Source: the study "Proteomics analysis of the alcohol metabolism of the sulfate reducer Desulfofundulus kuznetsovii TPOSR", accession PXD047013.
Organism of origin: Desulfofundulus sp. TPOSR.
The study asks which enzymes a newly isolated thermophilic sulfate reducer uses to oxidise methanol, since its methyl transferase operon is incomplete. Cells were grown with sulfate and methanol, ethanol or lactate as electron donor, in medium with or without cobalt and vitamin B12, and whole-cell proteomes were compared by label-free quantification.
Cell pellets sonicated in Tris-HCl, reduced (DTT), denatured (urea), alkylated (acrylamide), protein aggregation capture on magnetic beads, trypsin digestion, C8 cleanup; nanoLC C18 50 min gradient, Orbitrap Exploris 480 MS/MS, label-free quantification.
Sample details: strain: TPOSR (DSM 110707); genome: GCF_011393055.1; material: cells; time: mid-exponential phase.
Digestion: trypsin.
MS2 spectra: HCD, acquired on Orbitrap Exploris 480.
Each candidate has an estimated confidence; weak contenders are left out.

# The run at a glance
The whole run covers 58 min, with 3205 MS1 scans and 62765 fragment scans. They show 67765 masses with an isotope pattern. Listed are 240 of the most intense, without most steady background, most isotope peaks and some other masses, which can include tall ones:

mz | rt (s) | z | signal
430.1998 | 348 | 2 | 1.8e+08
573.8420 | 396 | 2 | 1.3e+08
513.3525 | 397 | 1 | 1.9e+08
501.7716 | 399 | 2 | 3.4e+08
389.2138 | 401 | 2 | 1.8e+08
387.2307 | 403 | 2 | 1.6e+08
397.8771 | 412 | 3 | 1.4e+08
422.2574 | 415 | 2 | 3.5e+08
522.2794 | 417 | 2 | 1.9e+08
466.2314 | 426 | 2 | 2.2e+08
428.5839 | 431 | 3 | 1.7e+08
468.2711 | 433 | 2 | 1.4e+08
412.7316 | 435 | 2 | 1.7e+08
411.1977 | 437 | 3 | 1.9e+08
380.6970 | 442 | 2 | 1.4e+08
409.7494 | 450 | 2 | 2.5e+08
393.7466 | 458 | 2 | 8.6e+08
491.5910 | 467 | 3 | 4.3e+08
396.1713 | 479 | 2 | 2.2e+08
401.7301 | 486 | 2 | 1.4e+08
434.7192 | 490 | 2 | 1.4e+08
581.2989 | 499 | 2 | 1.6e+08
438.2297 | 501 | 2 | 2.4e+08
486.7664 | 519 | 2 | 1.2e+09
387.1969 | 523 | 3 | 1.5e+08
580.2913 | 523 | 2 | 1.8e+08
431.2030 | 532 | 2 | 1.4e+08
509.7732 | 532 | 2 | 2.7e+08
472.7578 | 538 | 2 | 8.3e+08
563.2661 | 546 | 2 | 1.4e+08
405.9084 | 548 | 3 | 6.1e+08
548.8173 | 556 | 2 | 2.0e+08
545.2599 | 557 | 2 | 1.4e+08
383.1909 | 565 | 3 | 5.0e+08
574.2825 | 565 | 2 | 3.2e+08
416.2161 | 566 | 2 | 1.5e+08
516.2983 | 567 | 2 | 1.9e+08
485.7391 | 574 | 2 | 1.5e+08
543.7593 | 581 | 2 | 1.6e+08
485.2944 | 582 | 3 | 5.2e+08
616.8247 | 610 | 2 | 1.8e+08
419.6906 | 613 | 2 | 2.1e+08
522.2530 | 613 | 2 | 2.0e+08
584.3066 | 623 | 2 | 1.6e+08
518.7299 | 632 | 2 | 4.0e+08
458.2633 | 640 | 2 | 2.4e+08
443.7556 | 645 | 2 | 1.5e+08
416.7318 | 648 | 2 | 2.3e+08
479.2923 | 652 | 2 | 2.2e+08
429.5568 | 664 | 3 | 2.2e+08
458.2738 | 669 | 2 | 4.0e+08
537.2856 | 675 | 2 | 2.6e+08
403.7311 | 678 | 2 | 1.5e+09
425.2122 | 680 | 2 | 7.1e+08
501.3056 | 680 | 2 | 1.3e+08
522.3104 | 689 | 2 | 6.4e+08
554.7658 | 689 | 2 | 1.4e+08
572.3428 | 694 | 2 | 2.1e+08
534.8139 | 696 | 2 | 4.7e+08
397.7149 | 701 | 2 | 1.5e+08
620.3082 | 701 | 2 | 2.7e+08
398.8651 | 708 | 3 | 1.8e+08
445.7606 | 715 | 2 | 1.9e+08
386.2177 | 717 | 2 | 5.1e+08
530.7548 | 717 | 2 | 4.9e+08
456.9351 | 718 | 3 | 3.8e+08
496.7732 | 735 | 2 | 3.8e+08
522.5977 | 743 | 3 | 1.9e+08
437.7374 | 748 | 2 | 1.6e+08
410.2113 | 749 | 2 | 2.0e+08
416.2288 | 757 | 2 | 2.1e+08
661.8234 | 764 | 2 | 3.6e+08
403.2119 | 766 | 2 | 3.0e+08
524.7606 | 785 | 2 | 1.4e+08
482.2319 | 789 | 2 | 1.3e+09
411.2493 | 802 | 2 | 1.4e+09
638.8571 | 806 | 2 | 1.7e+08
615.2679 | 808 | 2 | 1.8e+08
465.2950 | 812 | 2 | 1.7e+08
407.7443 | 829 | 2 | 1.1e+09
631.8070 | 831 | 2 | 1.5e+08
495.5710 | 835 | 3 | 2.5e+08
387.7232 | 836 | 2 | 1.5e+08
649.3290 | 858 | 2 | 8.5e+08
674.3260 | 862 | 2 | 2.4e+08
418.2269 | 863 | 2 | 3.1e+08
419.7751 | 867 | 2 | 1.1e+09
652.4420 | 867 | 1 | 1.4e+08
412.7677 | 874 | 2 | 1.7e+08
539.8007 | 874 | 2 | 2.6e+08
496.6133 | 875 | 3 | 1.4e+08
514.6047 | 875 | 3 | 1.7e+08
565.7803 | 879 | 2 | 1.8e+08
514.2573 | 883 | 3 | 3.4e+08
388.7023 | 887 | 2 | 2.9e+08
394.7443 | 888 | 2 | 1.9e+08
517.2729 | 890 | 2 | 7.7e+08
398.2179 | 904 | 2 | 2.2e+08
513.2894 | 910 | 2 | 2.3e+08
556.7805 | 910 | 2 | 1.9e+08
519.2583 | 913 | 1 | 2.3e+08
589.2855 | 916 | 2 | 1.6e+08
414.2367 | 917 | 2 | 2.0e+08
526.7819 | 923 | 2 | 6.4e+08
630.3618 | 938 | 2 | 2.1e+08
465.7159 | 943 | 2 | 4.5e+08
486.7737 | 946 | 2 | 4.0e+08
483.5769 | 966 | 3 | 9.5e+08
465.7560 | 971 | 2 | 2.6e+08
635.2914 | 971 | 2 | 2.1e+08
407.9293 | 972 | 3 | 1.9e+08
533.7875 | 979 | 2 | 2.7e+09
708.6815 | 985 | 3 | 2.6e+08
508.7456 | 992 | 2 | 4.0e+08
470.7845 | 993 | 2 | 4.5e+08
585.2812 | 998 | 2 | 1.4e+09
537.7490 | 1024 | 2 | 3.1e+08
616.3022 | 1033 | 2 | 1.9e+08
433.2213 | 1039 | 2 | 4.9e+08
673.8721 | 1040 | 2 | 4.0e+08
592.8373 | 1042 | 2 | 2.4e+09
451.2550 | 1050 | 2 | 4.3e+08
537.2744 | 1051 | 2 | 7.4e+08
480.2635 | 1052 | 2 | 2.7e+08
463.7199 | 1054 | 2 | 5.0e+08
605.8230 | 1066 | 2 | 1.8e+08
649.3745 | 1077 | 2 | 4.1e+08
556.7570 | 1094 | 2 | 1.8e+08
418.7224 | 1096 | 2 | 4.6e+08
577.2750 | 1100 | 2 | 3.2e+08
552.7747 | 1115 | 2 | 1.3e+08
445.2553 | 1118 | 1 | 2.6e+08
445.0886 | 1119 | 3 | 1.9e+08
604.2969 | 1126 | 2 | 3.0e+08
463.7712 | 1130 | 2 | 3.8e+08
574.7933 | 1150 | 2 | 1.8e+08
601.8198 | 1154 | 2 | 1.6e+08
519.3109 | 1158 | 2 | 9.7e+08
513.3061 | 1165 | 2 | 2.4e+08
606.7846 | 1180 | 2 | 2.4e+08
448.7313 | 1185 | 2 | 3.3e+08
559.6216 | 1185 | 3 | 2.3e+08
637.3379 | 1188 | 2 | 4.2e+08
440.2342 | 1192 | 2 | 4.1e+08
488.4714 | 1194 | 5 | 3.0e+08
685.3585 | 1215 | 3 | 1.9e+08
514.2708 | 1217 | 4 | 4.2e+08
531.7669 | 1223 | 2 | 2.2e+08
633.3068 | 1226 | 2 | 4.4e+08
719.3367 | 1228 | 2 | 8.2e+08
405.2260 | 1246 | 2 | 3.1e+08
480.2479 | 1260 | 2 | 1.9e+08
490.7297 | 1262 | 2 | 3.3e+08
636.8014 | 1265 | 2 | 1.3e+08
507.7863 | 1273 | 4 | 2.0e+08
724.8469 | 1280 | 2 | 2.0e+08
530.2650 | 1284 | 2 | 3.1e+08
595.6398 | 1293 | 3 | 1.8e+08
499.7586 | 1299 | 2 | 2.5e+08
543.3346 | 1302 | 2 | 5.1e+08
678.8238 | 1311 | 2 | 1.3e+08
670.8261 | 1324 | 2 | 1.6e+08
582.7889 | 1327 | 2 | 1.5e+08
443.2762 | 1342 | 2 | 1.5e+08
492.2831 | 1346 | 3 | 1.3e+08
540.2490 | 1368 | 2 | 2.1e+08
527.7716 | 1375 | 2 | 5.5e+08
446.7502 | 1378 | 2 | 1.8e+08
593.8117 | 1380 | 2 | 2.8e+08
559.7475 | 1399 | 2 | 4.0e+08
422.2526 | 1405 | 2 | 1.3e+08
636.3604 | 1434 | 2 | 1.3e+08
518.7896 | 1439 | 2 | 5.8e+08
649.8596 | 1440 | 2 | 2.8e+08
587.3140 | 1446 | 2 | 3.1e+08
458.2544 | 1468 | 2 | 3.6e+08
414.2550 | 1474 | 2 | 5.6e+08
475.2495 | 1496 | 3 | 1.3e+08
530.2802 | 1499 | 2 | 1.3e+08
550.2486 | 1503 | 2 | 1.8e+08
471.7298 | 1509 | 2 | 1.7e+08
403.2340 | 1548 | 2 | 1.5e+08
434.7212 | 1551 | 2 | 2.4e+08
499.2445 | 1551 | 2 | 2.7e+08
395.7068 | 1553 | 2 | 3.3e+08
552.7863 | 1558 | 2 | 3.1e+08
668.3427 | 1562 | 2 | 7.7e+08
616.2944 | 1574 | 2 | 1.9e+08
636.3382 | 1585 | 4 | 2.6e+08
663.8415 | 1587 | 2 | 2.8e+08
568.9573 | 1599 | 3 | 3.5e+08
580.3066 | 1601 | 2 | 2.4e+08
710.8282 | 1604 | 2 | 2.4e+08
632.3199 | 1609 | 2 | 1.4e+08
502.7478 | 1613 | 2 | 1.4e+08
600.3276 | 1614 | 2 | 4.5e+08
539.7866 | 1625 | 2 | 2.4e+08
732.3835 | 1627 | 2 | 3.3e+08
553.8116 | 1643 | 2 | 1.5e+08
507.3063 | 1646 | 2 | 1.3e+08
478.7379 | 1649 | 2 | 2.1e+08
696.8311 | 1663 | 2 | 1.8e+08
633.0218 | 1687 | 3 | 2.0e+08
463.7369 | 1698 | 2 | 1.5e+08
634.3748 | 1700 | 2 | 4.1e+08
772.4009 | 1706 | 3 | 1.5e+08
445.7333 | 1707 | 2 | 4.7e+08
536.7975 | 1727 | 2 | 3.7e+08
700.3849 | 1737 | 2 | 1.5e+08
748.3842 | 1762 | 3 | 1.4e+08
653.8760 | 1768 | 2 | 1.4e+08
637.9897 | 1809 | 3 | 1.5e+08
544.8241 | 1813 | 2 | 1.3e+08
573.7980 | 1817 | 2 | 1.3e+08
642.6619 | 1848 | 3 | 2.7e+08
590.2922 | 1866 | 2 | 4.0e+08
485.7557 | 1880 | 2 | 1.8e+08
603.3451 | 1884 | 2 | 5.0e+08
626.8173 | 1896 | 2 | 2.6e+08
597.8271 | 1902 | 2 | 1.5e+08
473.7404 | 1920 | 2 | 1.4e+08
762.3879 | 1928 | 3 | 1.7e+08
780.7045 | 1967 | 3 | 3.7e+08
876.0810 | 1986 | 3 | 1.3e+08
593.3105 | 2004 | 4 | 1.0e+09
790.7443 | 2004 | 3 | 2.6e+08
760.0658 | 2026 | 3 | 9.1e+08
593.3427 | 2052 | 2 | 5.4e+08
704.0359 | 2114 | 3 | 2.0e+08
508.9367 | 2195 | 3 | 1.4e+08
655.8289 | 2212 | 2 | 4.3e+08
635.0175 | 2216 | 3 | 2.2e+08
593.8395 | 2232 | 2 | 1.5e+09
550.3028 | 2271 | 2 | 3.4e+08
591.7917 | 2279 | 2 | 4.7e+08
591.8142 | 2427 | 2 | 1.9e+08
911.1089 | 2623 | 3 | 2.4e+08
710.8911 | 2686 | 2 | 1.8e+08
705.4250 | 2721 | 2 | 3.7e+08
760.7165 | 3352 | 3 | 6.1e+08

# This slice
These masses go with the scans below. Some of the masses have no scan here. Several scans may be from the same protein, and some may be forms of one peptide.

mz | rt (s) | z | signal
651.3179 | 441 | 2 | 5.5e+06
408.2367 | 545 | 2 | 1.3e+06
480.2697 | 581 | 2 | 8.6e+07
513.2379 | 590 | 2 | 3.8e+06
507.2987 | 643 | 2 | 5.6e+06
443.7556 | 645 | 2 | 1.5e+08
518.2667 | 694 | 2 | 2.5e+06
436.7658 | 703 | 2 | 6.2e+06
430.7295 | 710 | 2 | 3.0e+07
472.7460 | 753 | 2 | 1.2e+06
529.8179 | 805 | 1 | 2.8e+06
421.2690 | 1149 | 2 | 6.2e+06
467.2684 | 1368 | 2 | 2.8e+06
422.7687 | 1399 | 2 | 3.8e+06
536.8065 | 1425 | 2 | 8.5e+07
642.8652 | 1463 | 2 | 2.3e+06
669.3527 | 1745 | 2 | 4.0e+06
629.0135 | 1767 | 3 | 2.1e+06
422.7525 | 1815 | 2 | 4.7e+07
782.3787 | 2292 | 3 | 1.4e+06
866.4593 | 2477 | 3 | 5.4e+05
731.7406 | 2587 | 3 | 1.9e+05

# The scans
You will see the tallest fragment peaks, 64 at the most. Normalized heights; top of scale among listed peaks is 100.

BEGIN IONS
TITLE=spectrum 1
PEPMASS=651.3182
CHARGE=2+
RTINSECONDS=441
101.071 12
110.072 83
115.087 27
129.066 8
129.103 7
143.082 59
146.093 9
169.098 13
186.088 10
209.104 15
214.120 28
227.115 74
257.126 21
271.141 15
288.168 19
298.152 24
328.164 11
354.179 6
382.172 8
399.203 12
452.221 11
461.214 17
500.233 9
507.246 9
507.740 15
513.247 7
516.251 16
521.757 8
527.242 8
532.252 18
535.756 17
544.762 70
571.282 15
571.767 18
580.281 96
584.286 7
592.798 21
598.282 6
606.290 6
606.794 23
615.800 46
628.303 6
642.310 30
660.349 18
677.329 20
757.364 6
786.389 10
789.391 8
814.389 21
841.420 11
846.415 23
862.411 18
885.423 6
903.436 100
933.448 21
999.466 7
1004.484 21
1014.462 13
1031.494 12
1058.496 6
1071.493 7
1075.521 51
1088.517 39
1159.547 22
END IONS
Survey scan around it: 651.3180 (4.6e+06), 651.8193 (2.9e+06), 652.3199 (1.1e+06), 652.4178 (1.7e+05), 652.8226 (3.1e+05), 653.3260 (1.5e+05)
Assignment: AAAGQGGEKAYAHA, probability 99%
Source protein: Small ribosomal subunit protein uS3 (rpsC, A0A1M6G884, Desulfofundulus thermosubterraneus)
Annotation: 101.071: imm Q; 110.072: imm H; 115.087: a2; 129.066: int AG; 143.082: b2; 186.088: int GQ; 209.104: y2-18; 214.120: b3; 227.115: y2; 257.126: int AGQ; 271.141: b4; 298.152: y3; 328.164: int AAGQ; 382.172: b5-17; 399.203: b5; 452.221: y9^2; 461.214: y4; 507.246: y10-18^2; 507.740: y10-17^2; 513.247: b7; 516.251: y10^2; 532.252: y5; 535.756: y11-18^2; 544.762: y11^2; 571.767: y12-17^2; 580.281: y12^2; 598.282: b13-17^2; 606.794: b13^2; 615.800: y13^2; 642.310: precursor-18^2; 660.349: y6; 789.391: y7; 841.420: b10; 846.415: y8; 885.423: y9-18; 903.436: y9; 1004.484: b11; 1014.462: y10-17; 1031.494: y10; 1058.496: b12-17; 1071.493: y11-17; 1075.521: b12; 1088.517: y11; 1159.547: y12

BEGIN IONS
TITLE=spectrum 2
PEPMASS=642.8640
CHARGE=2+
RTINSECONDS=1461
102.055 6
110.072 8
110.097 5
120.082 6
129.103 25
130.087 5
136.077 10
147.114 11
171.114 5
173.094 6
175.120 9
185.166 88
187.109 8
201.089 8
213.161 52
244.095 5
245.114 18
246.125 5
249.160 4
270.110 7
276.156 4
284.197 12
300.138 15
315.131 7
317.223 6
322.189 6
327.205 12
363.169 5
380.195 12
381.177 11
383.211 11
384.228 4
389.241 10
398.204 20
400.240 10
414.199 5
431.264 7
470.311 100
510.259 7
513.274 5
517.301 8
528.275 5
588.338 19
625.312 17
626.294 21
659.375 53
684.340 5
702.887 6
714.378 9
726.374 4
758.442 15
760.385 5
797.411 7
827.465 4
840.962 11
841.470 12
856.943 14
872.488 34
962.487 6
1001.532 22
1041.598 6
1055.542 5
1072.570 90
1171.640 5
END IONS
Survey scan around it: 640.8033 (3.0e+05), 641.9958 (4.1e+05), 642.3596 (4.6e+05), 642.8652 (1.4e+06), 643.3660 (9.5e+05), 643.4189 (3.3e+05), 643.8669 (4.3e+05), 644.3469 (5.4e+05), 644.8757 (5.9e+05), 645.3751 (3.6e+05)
Assignment: LVAENVAAQIEK, probability 99%
Source protein: Small ribosomal subunit protein uS3 (rpsC, A0A1M6G884, Desulfofundulus thermosubterraneus)
Annotation: 102.055: imm E; 129.103: y1-18; 130.087: y1-17; 147.114: y1; 171.114: int VA; 173.094: int AE-28; 185.166: a2; 201.089: int AE; 213.161: b2; 244.095: int EN; 276.156: y2; 284.197: b3; 315.131: int AEN; 384.228: int AAQI; 389.241: y3; 414.199: int VAEN; 510.259: b5-17; 517.301: y4; 528.275: y10-17^2; 588.338: y5; 659.375: y6; 758.442: y7; 872.488: y8; 1001.532: y9; 1055.542: y10-17; 1072.570: y10; 1171.640: y11

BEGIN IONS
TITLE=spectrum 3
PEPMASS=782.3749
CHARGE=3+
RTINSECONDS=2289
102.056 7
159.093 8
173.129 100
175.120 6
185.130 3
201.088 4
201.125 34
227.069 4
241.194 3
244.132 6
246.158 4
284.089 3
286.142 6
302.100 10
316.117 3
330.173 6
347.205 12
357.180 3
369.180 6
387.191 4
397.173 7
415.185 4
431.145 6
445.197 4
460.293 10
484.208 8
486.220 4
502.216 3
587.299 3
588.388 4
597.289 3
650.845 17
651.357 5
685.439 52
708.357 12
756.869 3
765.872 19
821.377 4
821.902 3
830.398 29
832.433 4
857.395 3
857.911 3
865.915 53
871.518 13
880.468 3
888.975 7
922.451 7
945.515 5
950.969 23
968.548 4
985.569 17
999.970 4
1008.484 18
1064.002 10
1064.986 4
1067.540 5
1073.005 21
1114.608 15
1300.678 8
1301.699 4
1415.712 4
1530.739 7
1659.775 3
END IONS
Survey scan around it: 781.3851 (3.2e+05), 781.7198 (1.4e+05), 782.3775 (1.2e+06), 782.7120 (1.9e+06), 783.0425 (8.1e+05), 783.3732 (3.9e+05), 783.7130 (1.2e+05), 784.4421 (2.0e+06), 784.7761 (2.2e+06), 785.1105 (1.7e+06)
Assignment: SIEDGLAEDDWENWPKLTAR, probability 99%
Source protein: Enolase (eno, A0A1M6C4K1, Desulfofundulus thermosubterraneus)
Annotation: 102.056: imm E; 159.093: imm W; 173.129: a2; 175.120: y1; 185.130: int LA; 201.088: int AE; 201.125: b2; 246.158: y2; 284.089: int EDG-18; 286.142: int DGL; 302.100: int EDG; 316.117: int AED; 330.173: y3-17; 347.205: y3; 357.180: int DGLA; 415.185: int IEDG; 431.145: int AEDD; 445.197: b4; 460.293: y4; 484.208: b5-18; 502.216: b5; 588.388: y5; 597.289: b6-18; 650.845: y10^2; 685.439: y6; 708.357: y11^2; 756.869: y12-18^2; 765.872: y12^2; 830.398: y13^2; 857.395: y14-17^2; 865.915: y14^2; 871.518: y7; 922.451: y15^2; 950.969: y16^2; 968.548: y8-17; 985.569: y8; 999.970: b17^2; 1008.484: y17^2; 1064.002: y18-18^2; 1073.005: y18^2; 1114.608: y9; 1300.678: y10; 1415.712: y11; 1530.739: y12; 1659.775: y13

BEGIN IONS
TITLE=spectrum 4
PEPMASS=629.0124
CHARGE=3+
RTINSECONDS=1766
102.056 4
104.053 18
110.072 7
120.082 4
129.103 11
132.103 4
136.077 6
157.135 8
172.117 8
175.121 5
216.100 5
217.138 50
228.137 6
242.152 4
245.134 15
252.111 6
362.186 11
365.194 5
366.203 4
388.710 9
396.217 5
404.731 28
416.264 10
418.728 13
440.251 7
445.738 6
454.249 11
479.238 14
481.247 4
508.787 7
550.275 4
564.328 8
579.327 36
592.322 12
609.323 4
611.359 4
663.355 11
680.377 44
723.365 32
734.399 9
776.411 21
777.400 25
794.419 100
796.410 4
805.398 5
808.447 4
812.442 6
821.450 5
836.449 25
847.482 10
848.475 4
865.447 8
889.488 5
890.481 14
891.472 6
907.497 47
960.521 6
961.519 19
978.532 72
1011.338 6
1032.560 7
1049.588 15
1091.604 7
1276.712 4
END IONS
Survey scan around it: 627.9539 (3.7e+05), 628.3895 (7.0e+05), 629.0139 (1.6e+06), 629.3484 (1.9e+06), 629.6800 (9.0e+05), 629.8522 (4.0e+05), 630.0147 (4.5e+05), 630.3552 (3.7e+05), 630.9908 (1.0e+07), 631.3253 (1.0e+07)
Assignment: MIINHNIAALNTYRQL, probability 99%
Source protein: Flagellin (SAMN02745219_02768, A0A1M6K292, Desulfofundulus thermosubterraneus)
Annotation: 104.053: imm M; 110.072: imm H; 132.103: y1; 136.077: imm Y; 216.100: int NT; 217.138: a2; 228.137: int IN; 242.152: y2-18; 245.134: b2; 252.111: int NH; 362.186: b6^2; 365.194: int INH; 388.710: y6-18^2; 416.264: y3; 418.728: b7^2; 445.738: b8-17^2; 454.249: b8^2; 479.238: int INHN; 481.247: b9-17^2; 579.327: y4; 609.323: b5; 663.355: y5-17; 680.377: y5; 723.365: b6; 776.411: y6-18; 777.400: y6-17; 794.419: y6; 812.442: y14-17^2; 836.449: b7; 889.488: b8-18; 890.481: y7-17; 907.497: b8; 960.521: b9-18; 961.519: y8-17; 978.532: b9; 1032.560: y9-17; 1049.588: y9; 1091.604: b10; 1276.712: y11

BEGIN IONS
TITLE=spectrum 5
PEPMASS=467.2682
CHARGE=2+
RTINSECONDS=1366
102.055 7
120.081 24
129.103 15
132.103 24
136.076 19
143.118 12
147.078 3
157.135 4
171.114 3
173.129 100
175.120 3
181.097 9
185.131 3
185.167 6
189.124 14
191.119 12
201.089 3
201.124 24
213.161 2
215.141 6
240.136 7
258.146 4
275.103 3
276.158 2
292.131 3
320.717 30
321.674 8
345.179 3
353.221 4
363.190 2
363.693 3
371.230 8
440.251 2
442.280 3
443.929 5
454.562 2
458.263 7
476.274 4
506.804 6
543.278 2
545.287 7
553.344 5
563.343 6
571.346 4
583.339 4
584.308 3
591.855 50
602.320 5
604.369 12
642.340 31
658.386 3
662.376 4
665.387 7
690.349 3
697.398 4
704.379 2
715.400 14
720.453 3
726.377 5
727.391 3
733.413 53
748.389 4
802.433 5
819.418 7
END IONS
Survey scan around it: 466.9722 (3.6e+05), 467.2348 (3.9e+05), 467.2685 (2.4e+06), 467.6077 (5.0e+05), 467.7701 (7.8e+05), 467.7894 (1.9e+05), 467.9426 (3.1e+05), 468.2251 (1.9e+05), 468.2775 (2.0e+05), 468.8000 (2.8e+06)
Assignment: SLEKLSSGL, probability 99%
Source protein: Flagellin (SAMN02745219_02768, A0A1M6K292, Desulfofundulus thermosubterraneus)
Annotation: 102.055: imm E; 132.103: y1; 171.114: y2-18; 173.129: a2; 189.124: y2; 201.124: b2; 258.146: y3-18; 276.158: y3; 345.179: y4-18; 353.221: int LEK-18; 363.190: y4; 371.230: int LEK; 440.251: b4-18; 458.263: b4; 476.274: y5; 571.346: b5; 604.369: y6; 658.386: b6; 715.400: y7-18; 733.413: y7; 802.433: b8

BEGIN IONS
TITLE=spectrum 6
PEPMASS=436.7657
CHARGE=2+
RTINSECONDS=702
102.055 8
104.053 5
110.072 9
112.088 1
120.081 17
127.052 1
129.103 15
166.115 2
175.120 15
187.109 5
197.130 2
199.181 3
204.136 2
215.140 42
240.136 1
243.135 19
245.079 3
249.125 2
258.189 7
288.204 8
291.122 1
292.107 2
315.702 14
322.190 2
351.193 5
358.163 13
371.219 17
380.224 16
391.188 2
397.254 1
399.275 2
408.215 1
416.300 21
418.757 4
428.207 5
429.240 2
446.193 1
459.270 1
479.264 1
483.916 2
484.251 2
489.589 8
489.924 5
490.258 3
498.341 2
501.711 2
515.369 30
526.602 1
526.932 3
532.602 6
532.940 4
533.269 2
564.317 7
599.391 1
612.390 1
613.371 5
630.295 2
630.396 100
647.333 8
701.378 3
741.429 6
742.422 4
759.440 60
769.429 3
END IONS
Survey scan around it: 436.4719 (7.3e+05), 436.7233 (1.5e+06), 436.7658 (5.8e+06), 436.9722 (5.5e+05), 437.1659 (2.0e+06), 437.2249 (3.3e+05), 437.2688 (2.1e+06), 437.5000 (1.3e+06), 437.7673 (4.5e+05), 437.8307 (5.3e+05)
Assignment: LEDVKIR, probability 50% or LEDVKLR, probability 50%
These differ only by I and L, which have the same mass.
Source protein: Small ribosomal subunit protein uS3 (rpsC, A0A1M6G884, Desulfofundulus thermosubterraneus)
Annotation, assuming the first: 102.055: imm E; 112.088: imm R-17; 175.120: y1; 215.140: a2; 243.135: b2; 245.079: int ED; 258.189: y4^2; 288.204: y2; 315.702: y5^2; 358.163: b3; 371.219: y6-18^2; 380.224: y6^2; 399.275: y3-17; 416.300: y3; 498.341: y4-17; 515.369: y4; 612.390: y5-18; 613.371: y5-17; 630.396: y5; 741.429: y6-18; 759.440: y6

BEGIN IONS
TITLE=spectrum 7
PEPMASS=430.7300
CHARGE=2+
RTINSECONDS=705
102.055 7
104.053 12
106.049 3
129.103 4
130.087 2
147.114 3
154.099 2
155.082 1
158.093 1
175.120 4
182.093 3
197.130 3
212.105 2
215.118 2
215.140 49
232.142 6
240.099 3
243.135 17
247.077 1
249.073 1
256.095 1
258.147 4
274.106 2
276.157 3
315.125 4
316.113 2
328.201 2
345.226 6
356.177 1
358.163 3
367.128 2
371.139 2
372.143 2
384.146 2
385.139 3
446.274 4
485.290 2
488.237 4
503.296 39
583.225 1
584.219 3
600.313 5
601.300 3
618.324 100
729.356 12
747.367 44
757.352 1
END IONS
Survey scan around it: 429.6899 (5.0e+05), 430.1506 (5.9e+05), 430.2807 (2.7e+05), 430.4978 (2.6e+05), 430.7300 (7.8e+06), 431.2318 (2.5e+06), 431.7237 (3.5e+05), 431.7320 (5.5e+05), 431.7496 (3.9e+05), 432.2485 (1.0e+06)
Assignment: LEDGTLGR, probability 99%
Source protein: Enolase (eno, A0A1M6C4K1, Desulfofundulus thermosubterraneus)
Annotation: 102.055: imm E; 158.093: y1-17; 175.120: y1; 215.118: y2-17; 215.140: a2; 232.142: y2; 243.135: b2; 256.095: int DGT-18; 274.106: int DGT; 328.201: y3-17; 345.226: y3; 358.163: b3; 446.274: y4; 485.290: y5-18; 503.296: y5; 600.313: y6-18; 601.300: y6-17; 618.324: y6; 729.356: y7-18; 747.367: y7

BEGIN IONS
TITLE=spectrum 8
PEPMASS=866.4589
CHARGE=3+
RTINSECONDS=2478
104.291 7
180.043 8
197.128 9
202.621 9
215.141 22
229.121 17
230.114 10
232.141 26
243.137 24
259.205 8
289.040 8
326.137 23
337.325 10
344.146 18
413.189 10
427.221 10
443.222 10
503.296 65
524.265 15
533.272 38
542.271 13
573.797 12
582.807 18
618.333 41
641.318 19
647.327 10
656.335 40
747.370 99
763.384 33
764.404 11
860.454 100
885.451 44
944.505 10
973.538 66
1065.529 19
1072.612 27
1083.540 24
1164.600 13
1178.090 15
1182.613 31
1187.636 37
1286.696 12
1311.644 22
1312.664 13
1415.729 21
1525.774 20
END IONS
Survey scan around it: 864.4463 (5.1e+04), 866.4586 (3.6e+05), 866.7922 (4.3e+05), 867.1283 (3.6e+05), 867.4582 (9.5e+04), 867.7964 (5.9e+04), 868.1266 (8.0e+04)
Relative to scan 7, the neutral mass is about 1736.91 Da heavier. Recurring here: scan 7's y2, y5, y6 and y7.
Assignment: EILDSRGNPTVEVDVLLEDGTLGR, probability 99%
Source protein: Enolase (eno, A0A1M6C4K1, Desulfofundulus thermosubterraneus)
Annotation: 215.141: a2; 229.121: int LD; 232.141: y2; 243.137: b2; 326.137: int EVD-18; 344.146: int EVD; 427.221: int PTVE; 443.222: b8^2; 503.296: y5; 533.272: b10-18^2; 542.271: b10^2; 582.807: b11-18^2; 618.333: y6; 641.318: int PTVEVD; 647.327: b12-18^2; 656.335: b12^2; 747.370: y7; 763.384: b14^2; 860.454: y8; 885.451: b8; 973.538: y9; 1065.529: b10-18; 1072.612: y10; 1083.540: b10; 1164.600: b11-18; 1178.090: y22^2; 1182.613: b11; 1187.636: y11; 1286.696: y12; 1311.644: b12; 1415.729: y13; 1525.774: b14

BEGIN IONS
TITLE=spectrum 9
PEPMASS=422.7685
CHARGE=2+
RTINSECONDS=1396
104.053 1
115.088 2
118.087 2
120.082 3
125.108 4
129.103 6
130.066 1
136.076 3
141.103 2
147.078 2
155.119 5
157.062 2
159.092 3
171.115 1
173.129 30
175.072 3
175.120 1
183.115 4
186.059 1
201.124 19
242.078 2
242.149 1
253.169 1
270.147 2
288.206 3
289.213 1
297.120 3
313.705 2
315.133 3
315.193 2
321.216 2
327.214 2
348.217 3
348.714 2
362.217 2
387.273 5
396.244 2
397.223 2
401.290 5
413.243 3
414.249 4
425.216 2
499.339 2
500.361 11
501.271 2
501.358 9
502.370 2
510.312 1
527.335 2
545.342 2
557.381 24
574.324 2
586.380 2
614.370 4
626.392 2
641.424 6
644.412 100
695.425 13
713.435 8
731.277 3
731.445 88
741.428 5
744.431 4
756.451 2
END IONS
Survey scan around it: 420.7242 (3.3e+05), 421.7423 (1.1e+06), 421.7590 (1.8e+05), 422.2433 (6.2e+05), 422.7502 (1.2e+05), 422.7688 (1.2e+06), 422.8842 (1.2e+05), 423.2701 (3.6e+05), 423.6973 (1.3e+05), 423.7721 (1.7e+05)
Assignment: LSSGLRIV, probability 99%
Source protein: Flagellin (SAMN02745219_02768, A0A1M6K292, Desulfofundulus thermosubterraneus)
Annotation: 118.087: y1; 147.078: int SS-28; 157.062: int SS-18; 171.115: int GL; 173.129: a2; 175.072: int SS; 183.115: b2-18; 201.124: b2; 270.147: b3-18; 313.705: y6-18^2; 327.214: int GLR; 387.273: y3; 414.249: int SGLR; 500.361: y4; 557.381: y5; 614.370: b6; 644.412: y6; 713.435: y7-18; 731.445: y7

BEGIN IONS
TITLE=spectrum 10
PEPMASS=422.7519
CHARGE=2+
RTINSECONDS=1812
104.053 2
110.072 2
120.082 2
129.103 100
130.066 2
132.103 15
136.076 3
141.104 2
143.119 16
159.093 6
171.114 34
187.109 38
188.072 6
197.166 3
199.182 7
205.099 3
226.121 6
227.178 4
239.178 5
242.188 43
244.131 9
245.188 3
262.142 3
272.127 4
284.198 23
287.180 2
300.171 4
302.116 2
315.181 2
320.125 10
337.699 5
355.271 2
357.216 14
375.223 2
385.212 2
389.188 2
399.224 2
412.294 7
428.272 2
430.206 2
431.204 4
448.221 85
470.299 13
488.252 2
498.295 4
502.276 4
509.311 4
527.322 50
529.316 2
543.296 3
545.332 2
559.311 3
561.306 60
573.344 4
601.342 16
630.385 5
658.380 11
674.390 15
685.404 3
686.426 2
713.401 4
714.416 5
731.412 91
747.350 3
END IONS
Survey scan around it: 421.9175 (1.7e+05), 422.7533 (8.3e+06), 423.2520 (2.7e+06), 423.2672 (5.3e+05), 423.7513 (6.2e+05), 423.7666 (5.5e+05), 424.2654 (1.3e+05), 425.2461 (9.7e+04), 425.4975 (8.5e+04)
Assignment: IGIIKDW, probability 99%
Source protein: Small ribosomal subunit protein uS3 (rpsC, A0A1M6G884, Desulfofundulus thermosubterraneus)
Annotation: 143.119: a2; 159.093: imm W; 171.114: b2; 199.182: int II-28; 205.099: y1; 227.178: int II; 242.188: int IK; 244.131: int KD; 284.198: b3; 302.116: y2-18; 320.125: y2; 337.699: y5^2; 355.271: int IIK; 357.216: int IKD; 412.294: int GIIK; 430.206: y3-18; 448.221: y3; 470.299: int IIKD; 543.296: y4-18; 561.306: y4; 674.390: y5; 713.401: y6-18; 731.412: y6

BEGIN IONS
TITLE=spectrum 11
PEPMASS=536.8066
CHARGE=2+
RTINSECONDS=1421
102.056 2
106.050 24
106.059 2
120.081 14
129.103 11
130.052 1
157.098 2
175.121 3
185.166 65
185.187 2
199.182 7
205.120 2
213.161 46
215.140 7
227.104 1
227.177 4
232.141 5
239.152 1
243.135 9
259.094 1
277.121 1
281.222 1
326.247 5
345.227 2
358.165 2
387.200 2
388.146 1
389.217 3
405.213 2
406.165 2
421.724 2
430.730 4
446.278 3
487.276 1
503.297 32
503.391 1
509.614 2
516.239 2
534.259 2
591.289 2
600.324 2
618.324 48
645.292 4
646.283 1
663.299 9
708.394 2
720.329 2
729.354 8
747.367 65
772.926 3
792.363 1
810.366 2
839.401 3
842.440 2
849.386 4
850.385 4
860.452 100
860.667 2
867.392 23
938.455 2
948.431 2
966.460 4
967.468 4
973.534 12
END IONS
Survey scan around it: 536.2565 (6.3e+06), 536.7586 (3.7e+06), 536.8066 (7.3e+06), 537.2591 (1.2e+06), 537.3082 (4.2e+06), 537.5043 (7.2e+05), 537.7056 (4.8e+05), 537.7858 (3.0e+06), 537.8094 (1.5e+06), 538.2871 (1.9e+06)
Against scan 7, this peptide measures about 212.15 Da heavier. The peaks in common include that scan's y1, y2, y3, y4, y5, y6 and y7.
Assignment: VLLEDGTLGR, probability 99%
Source protein: Enolase (eno, A0A1M6C4K1, Desulfofundulus thermosubterraneus)
Annotation: 102.056: imm E; 175.121: y1; 185.166: a2; 199.182: int LL-28; 213.161: b2; 215.140: int TL; 227.177: int LL; 232.141: y2; 243.135: int LE; 326.247: b3; 345.227: y3; 358.165: int LED; 421.724: y8-18^2; 430.730: y8^2; 446.278: y4; 487.276: y9^2; 503.297: y5; 618.324: y6; 729.354: y7-18; 747.367: y7; 842.440: y8-18; 860.452: y8; 973.534: y9

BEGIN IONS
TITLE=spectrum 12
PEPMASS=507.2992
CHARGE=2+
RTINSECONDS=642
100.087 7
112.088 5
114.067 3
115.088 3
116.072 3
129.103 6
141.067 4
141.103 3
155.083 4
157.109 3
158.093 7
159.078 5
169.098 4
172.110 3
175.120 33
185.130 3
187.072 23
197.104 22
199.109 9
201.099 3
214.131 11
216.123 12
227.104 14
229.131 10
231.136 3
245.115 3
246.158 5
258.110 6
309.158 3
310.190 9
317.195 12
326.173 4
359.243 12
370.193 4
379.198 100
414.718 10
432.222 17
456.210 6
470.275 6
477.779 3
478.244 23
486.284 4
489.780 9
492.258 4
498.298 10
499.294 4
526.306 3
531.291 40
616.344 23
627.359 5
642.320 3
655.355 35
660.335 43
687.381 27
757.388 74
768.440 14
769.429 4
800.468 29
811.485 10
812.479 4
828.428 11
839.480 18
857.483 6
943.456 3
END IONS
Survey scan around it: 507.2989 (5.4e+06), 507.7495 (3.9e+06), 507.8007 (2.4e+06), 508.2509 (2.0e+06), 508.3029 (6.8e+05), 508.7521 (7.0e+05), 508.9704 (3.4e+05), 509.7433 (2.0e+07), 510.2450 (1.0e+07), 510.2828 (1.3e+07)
Assignment: GRLAGAEIAR, probability 99%
Source protein: Small ribosomal subunit protein uS3 (rpsC, A0A1M6G884, Desulfofundulus thermosubterraneus)
Annotation: 112.088: imm R-17; 157.109: y1-18; 158.093: y1-17; 175.120: y1; 197.104: b2-17; 214.131: b2; 229.131: y2-17; 246.158: y2; 258.110: int GAE; 310.190: b3-17; 359.243: y3; 470.275: y4-18; 498.298: precursor-18^2; 526.306: b6; 616.344: y6; 627.359: a7; 655.355: b7; 687.381: y7; 768.440: b8; 800.468: y8; 811.485: a9; 839.480: b9

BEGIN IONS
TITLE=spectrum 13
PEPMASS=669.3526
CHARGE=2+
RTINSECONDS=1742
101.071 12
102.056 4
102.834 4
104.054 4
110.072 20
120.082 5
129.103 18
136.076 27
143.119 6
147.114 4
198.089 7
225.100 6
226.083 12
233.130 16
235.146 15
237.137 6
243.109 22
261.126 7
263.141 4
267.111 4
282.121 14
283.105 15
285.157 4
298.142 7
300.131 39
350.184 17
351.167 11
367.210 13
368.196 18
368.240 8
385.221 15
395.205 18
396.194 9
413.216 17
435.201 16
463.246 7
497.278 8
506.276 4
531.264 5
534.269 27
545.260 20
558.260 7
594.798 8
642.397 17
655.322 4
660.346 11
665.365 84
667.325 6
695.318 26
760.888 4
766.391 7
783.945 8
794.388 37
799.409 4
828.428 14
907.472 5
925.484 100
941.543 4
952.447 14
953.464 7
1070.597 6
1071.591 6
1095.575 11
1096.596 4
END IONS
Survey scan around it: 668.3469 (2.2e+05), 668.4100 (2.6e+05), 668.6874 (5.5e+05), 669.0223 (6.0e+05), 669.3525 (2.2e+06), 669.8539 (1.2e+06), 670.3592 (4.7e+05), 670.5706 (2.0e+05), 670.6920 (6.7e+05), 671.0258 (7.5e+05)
Assignment: QNGIPVGPGRGSAAG, probability 75%
Source protein: DNA polymerase III subunit alpha (GFC01_07040, A0A6N7IPQ9, Desulfofundulus thermobenzoicus), if the peptide is right
Annotation: 101.071: a1; 225.100: b2-18; 226.083: b2-17; 243.109: b2; 282.121: b3-18; 283.105: b3-17; 285.157: int NGI; 300.131: b3; 385.221: a4; 395.205: b4-18; 396.194: b4-17; 413.216: b4; 463.246: y11^2; 558.260: y7-17; 655.322: y8-17; 660.346: precursor-18^2; 828.428: y10; 907.472: y11-18; 925.484: y11; 1095.575: y13

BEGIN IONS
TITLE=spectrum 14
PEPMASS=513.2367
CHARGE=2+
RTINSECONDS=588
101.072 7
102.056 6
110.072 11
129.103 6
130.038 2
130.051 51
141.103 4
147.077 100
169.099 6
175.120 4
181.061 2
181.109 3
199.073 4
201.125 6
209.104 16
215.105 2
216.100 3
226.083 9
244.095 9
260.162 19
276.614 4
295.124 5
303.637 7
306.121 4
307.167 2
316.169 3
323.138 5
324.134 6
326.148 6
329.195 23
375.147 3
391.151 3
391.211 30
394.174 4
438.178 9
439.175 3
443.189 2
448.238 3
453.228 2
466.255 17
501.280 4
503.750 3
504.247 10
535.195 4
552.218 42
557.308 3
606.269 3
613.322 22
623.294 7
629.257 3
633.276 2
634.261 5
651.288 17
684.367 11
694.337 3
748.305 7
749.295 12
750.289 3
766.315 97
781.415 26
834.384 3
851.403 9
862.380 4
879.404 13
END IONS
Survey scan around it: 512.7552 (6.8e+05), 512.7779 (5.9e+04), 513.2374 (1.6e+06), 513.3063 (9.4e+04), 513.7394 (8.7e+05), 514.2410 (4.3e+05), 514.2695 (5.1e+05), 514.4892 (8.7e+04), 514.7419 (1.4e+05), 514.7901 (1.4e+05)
Assignment: HADNNVDIQ, probability 99%
Source protein: Enolase (eno, A0A1M6C4K1, Desulfofundulus thermosubterraneus)
Annotation: 101.072: imm Q; 110.072: imm H; 130.051: y1-17; 147.077: y1; 181.109: a2; 209.104: b2; 215.105: int VD; 260.162: y2; 276.614: b5^2; 306.121: b3-18; 324.134: b3; 326.148: b6^2; 375.147: b7-17^2; 438.178: b4; 443.189: int DNNV; 535.195: b5-17; 552.218: b5; 623.294: a6; 633.276: b6-18; 634.261: b6-17; 651.288: b6; 748.305: b7-18; 749.295: b7-17; 766.315: b7; 851.403: a8; 862.380: b8-17; 879.404: b8

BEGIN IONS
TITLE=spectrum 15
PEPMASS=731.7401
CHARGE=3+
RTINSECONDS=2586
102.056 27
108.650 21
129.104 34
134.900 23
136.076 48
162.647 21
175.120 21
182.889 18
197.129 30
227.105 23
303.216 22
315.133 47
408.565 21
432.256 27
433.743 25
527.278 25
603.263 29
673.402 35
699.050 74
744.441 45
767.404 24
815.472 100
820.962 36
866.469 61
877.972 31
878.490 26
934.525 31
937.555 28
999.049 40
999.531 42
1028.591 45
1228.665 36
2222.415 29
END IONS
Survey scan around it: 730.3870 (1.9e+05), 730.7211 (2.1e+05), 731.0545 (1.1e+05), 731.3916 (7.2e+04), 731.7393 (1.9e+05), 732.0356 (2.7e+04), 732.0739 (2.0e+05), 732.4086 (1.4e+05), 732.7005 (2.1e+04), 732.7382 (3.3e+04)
Assignment: VPELDAQLVAENVAAQIEKR, probability 99%
Source protein: Small ribosomal subunit protein uS3 (rpsC, A0A1M6G884, Desulfofundulus thermosubterraneus)
Annotation: 102.056: imm E; 175.120: y1; 197.129: b2; 227.105: int PE; 303.216: y2; 315.133: int DAQ; 432.256: y3; 673.402: y5; 744.441: y6; 815.472: y7; 866.469: b8; 877.972: y16^2; 934.525: y17^2; 999.049: y18^2; 1028.591: y9; 1228.665: y11

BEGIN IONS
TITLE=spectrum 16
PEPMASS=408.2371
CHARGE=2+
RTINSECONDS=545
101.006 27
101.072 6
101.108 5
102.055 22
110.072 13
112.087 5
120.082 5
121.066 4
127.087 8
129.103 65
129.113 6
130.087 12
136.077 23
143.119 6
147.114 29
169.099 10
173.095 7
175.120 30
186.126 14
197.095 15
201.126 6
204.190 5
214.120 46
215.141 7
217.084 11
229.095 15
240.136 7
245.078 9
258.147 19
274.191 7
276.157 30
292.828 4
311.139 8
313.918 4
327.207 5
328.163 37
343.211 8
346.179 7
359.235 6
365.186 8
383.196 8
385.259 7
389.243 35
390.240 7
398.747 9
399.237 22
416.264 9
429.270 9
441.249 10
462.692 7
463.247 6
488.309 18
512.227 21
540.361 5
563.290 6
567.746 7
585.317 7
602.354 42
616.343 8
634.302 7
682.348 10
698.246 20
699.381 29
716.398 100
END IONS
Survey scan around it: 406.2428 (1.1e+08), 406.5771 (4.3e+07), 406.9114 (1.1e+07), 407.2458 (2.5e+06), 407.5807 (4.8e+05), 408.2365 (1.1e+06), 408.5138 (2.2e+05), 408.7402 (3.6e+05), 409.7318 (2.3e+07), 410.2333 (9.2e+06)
Assignment: VNNVIEK, probability 99%
Source protein: Enolase (eno, A0A1M6C4K1, Desulfofundulus thermosubterraneus)
Annotation: 101.108: imm K; 102.055: imm E; 129.103: y1-18; 130.087: y1-17; 147.114: y1; 186.126: a2; 197.095: b2-17; 214.120: b2; 229.095: int NN; 258.147: y2-18; 276.157: y2; 311.139: b3-17; 327.207: int NVI; 328.163: b3; 389.243: y3; 441.249: int NNVI; 488.309: y4; 602.354: y5; 716.398: y6

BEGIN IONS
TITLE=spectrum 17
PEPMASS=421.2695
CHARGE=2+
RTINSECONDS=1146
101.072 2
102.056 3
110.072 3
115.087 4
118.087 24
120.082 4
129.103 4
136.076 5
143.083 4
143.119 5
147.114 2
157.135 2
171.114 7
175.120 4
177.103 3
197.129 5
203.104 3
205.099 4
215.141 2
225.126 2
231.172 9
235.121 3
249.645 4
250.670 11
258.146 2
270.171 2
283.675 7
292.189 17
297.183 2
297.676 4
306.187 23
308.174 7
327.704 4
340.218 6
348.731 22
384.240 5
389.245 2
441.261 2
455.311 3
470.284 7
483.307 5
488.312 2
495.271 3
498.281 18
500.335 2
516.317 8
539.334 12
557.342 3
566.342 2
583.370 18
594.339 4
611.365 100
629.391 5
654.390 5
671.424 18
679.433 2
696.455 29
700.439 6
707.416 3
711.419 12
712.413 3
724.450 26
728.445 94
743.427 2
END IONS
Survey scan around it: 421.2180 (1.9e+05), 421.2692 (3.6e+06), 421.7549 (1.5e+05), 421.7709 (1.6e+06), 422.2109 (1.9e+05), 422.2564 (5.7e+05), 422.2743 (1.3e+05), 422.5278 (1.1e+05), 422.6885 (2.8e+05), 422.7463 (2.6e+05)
Assignment: LGGRVQIV, probability 99%
Source protein: Enolase (eno, A0A1M6C4K1, Desulfofundulus thermosubterraneus)
Annotation: 101.072: imm Q; 118.087: y1; 143.119: a2; 171.114: b2; 231.172: y2; 297.183: b6-18^2; 297.676: b6-17^2; 306.187: b6^2; 327.704: y6-17^2; 384.240: b4; 441.261: int GRVQ; 455.311: a5; 483.307: b5; 583.370: a6; 594.339: b6-17; 611.365: b6; 654.390: y6-17; 671.424: y6; 696.455: a7; 711.419: y7-17; 724.450: b7; 728.445: y7

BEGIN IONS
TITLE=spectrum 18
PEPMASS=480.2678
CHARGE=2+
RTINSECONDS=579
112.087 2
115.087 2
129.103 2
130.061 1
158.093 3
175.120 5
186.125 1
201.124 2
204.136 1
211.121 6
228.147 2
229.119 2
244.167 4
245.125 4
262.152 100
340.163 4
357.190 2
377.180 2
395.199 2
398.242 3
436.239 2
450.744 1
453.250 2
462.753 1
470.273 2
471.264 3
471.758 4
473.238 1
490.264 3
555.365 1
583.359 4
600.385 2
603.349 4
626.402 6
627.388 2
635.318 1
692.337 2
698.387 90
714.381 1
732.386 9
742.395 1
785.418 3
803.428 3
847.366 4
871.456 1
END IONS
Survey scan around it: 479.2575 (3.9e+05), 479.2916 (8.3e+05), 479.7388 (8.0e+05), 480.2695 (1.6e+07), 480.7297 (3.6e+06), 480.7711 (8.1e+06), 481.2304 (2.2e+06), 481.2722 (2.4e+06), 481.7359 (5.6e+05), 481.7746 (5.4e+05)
Assignment: AREILDSR, probability 99%
Source protein: Enolase (eno, A0A1M6C4K1, Desulfofundulus thermosubterraneus)
Annotation: 112.087: imm R-17; 158.093: y1-17; 175.120: y1; 201.124: int LD-28; 211.121: b2-17; 228.147: b2; 229.119: int LD; 245.125: y2-17; 262.152: y2; 340.163: b3-17; 357.190: b3; 377.180: y3; 436.239: y7-17^2; 453.250: b4-17; 470.273: b4; 471.264: precursor-18^2; 471.758: precursor-17^2; 473.238: y4-17; 490.264: y4; 555.365: a5; 583.359: b5; 603.349: y5; 698.387: b6; 714.381: y6-18; 732.386: y6; 785.418: b7

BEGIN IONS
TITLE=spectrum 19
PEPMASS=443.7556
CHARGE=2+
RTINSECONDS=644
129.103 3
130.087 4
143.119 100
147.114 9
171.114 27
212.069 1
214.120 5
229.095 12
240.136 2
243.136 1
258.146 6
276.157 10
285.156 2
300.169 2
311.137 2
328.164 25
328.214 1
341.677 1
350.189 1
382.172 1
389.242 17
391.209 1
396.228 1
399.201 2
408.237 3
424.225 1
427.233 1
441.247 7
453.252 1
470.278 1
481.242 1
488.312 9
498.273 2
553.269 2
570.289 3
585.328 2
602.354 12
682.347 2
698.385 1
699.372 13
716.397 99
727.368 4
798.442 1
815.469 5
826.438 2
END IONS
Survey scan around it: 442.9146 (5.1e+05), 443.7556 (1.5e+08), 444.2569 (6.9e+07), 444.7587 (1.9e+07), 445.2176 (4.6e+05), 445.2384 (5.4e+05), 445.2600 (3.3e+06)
Against scan 16, this peptide measures about 71.04 Da heavier. Recurring here: scan 16's y1, y2, y3, y4, y5 and y6. Moved by the same mass: that scan's b2 to 285.156 (b3 here), b3 to 399.201 (b4 here).
Assignment: AVNNVIEK, probability 99%
Source protein: Enolase (eno, A0A1M6C4K1, Desulfofundulus thermosubterraneus)
Annotation: 129.103: y1-18; 130.087: y1-17; 143.119: a2; 147.114: y1; 171.114: b2; 214.120: int VN; 229.095: int NN; 243.136: int IE; 258.146: y2-18; 276.157: y2; 285.156: b3; 328.164: int VNN; 350.189: y6-17^2; 382.172: b4-17; 389.242: y3; 399.201: b4; 408.237: y7^2; 427.233: int VNNV; 441.247: int NNVI; 470.278: a5; 481.242: b5-17; 488.312: y4; 498.273: b5; 585.328: y5-17; 602.354: y5; 698.385: y6-18; 699.372: y6-17; 716.397: y6; 798.442: y7-17; 815.469: y7

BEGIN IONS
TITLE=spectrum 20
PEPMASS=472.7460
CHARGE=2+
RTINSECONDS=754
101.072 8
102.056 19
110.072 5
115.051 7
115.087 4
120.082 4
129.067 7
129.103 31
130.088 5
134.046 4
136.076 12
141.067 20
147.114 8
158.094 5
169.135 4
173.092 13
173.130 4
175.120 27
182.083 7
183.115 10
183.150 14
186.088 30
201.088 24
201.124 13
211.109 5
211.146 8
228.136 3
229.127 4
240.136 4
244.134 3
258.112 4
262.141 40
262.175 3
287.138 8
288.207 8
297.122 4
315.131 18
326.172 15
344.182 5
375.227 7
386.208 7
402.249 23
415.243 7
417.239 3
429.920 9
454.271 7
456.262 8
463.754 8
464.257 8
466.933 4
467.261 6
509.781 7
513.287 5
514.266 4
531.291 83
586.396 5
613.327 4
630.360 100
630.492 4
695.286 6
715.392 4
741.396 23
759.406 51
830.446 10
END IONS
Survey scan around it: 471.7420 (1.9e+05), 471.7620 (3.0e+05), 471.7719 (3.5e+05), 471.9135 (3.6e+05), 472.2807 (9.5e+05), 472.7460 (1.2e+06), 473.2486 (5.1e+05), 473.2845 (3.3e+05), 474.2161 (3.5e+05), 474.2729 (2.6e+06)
Assignment: GGAEVENLR, probability 99%
Source protein: Small ribosomal subunit protein uS3 (rpsC, A0A1M6G884, Desulfofundulus thermosubterraneus)
Annotation: 101.072: int GA-28; 102.056: imm E; 115.051: b2; 129.067: int GA; 158.094: a3; 173.092: int AE-28; 175.120: y1; 186.088: b3; 201.088: int AE; 228.136: int NL; 258.112: int GAE; 287.138: a4; 288.207: y2; 297.122: b4-18; 315.131: b4; 402.249: y3; 513.287: y4-18; 514.266: y4-17; 531.291: y4; 630.360: y5; 741.396: y6-18; 759.406: y6; 830.446: y7

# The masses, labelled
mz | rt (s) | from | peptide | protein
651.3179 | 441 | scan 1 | AAAGQGGEKAYAHA | rpsC
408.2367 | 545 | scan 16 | VNNVIEK | eno
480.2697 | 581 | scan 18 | AREILDSR | eno
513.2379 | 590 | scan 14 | HADNNVDIQ | eno
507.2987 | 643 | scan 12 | GRLAGAEIAR | rpsC
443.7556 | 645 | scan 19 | AVNNVIEK | eno
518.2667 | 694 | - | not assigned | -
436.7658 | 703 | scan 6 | LEDVKIR (I or L uncertain) | rpsC
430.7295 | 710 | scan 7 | LEDGTLGR | eno
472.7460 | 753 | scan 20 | GGAEVENLR | rpsC
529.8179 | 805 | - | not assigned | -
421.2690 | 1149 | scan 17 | LGGRVQIV | eno
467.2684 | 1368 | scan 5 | SLEKLSSGL | Flagellin (A0A1M6K292)
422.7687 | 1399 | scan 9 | LSSGLRIV | Flagellin (A0A1M6K292)
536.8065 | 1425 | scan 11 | VLLEDGTLGR | eno
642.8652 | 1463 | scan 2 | LVAENVAAQIEK | rpsC
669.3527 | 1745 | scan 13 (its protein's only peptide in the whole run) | QNGIPVGPGRGSAAG (uncertain) | DNA polymerase III subunit alpha (A0A6N7IPQ9), if the peptide is right (rests on one peptide)
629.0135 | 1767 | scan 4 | MIINHNIAALNTYRQL | Flagellin (A0A1M6K292)
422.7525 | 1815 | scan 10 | IGIIKDW | rpsC
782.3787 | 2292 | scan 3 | SIEDGLAEDDWENWPKLTAR | eno
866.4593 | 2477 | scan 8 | EILDSRGNPTVEVDVLLEDGTLGR | eno
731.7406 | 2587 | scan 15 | VPELDAQLVAENVAAQIEKR | rpsC

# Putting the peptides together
- Scans 1, 2, 6, 10, 12, 15 and 20: 7 peptides of Small ribosomal subunit protein uS3 (rpsC, A0A1M6G884, Desulfofundulus thermosubterraneus). These scans cover residues 12-18, 34-40, 80-88, 108-127, 155-164 and 213-226 of its 229 residues.
- Scans 3, 7, 8, 11, 14, 16, 17, 18 and 19: 9 peptides of Enolase (eno, A0A1M6C4K1, Desulfofundulus thermosubterraneus). These scans cover residues 10-35, 68-75, 156-164 and 282-309 of its 433 residues.
- Scans 4, 5 and 9: 3 peptides of Flagellin (SAMN02745219_02768, A0A1M6K292, Desulfofundulus thermosubterraneus). These scans cover residues 1-16 and 26-37 of its 399 residues.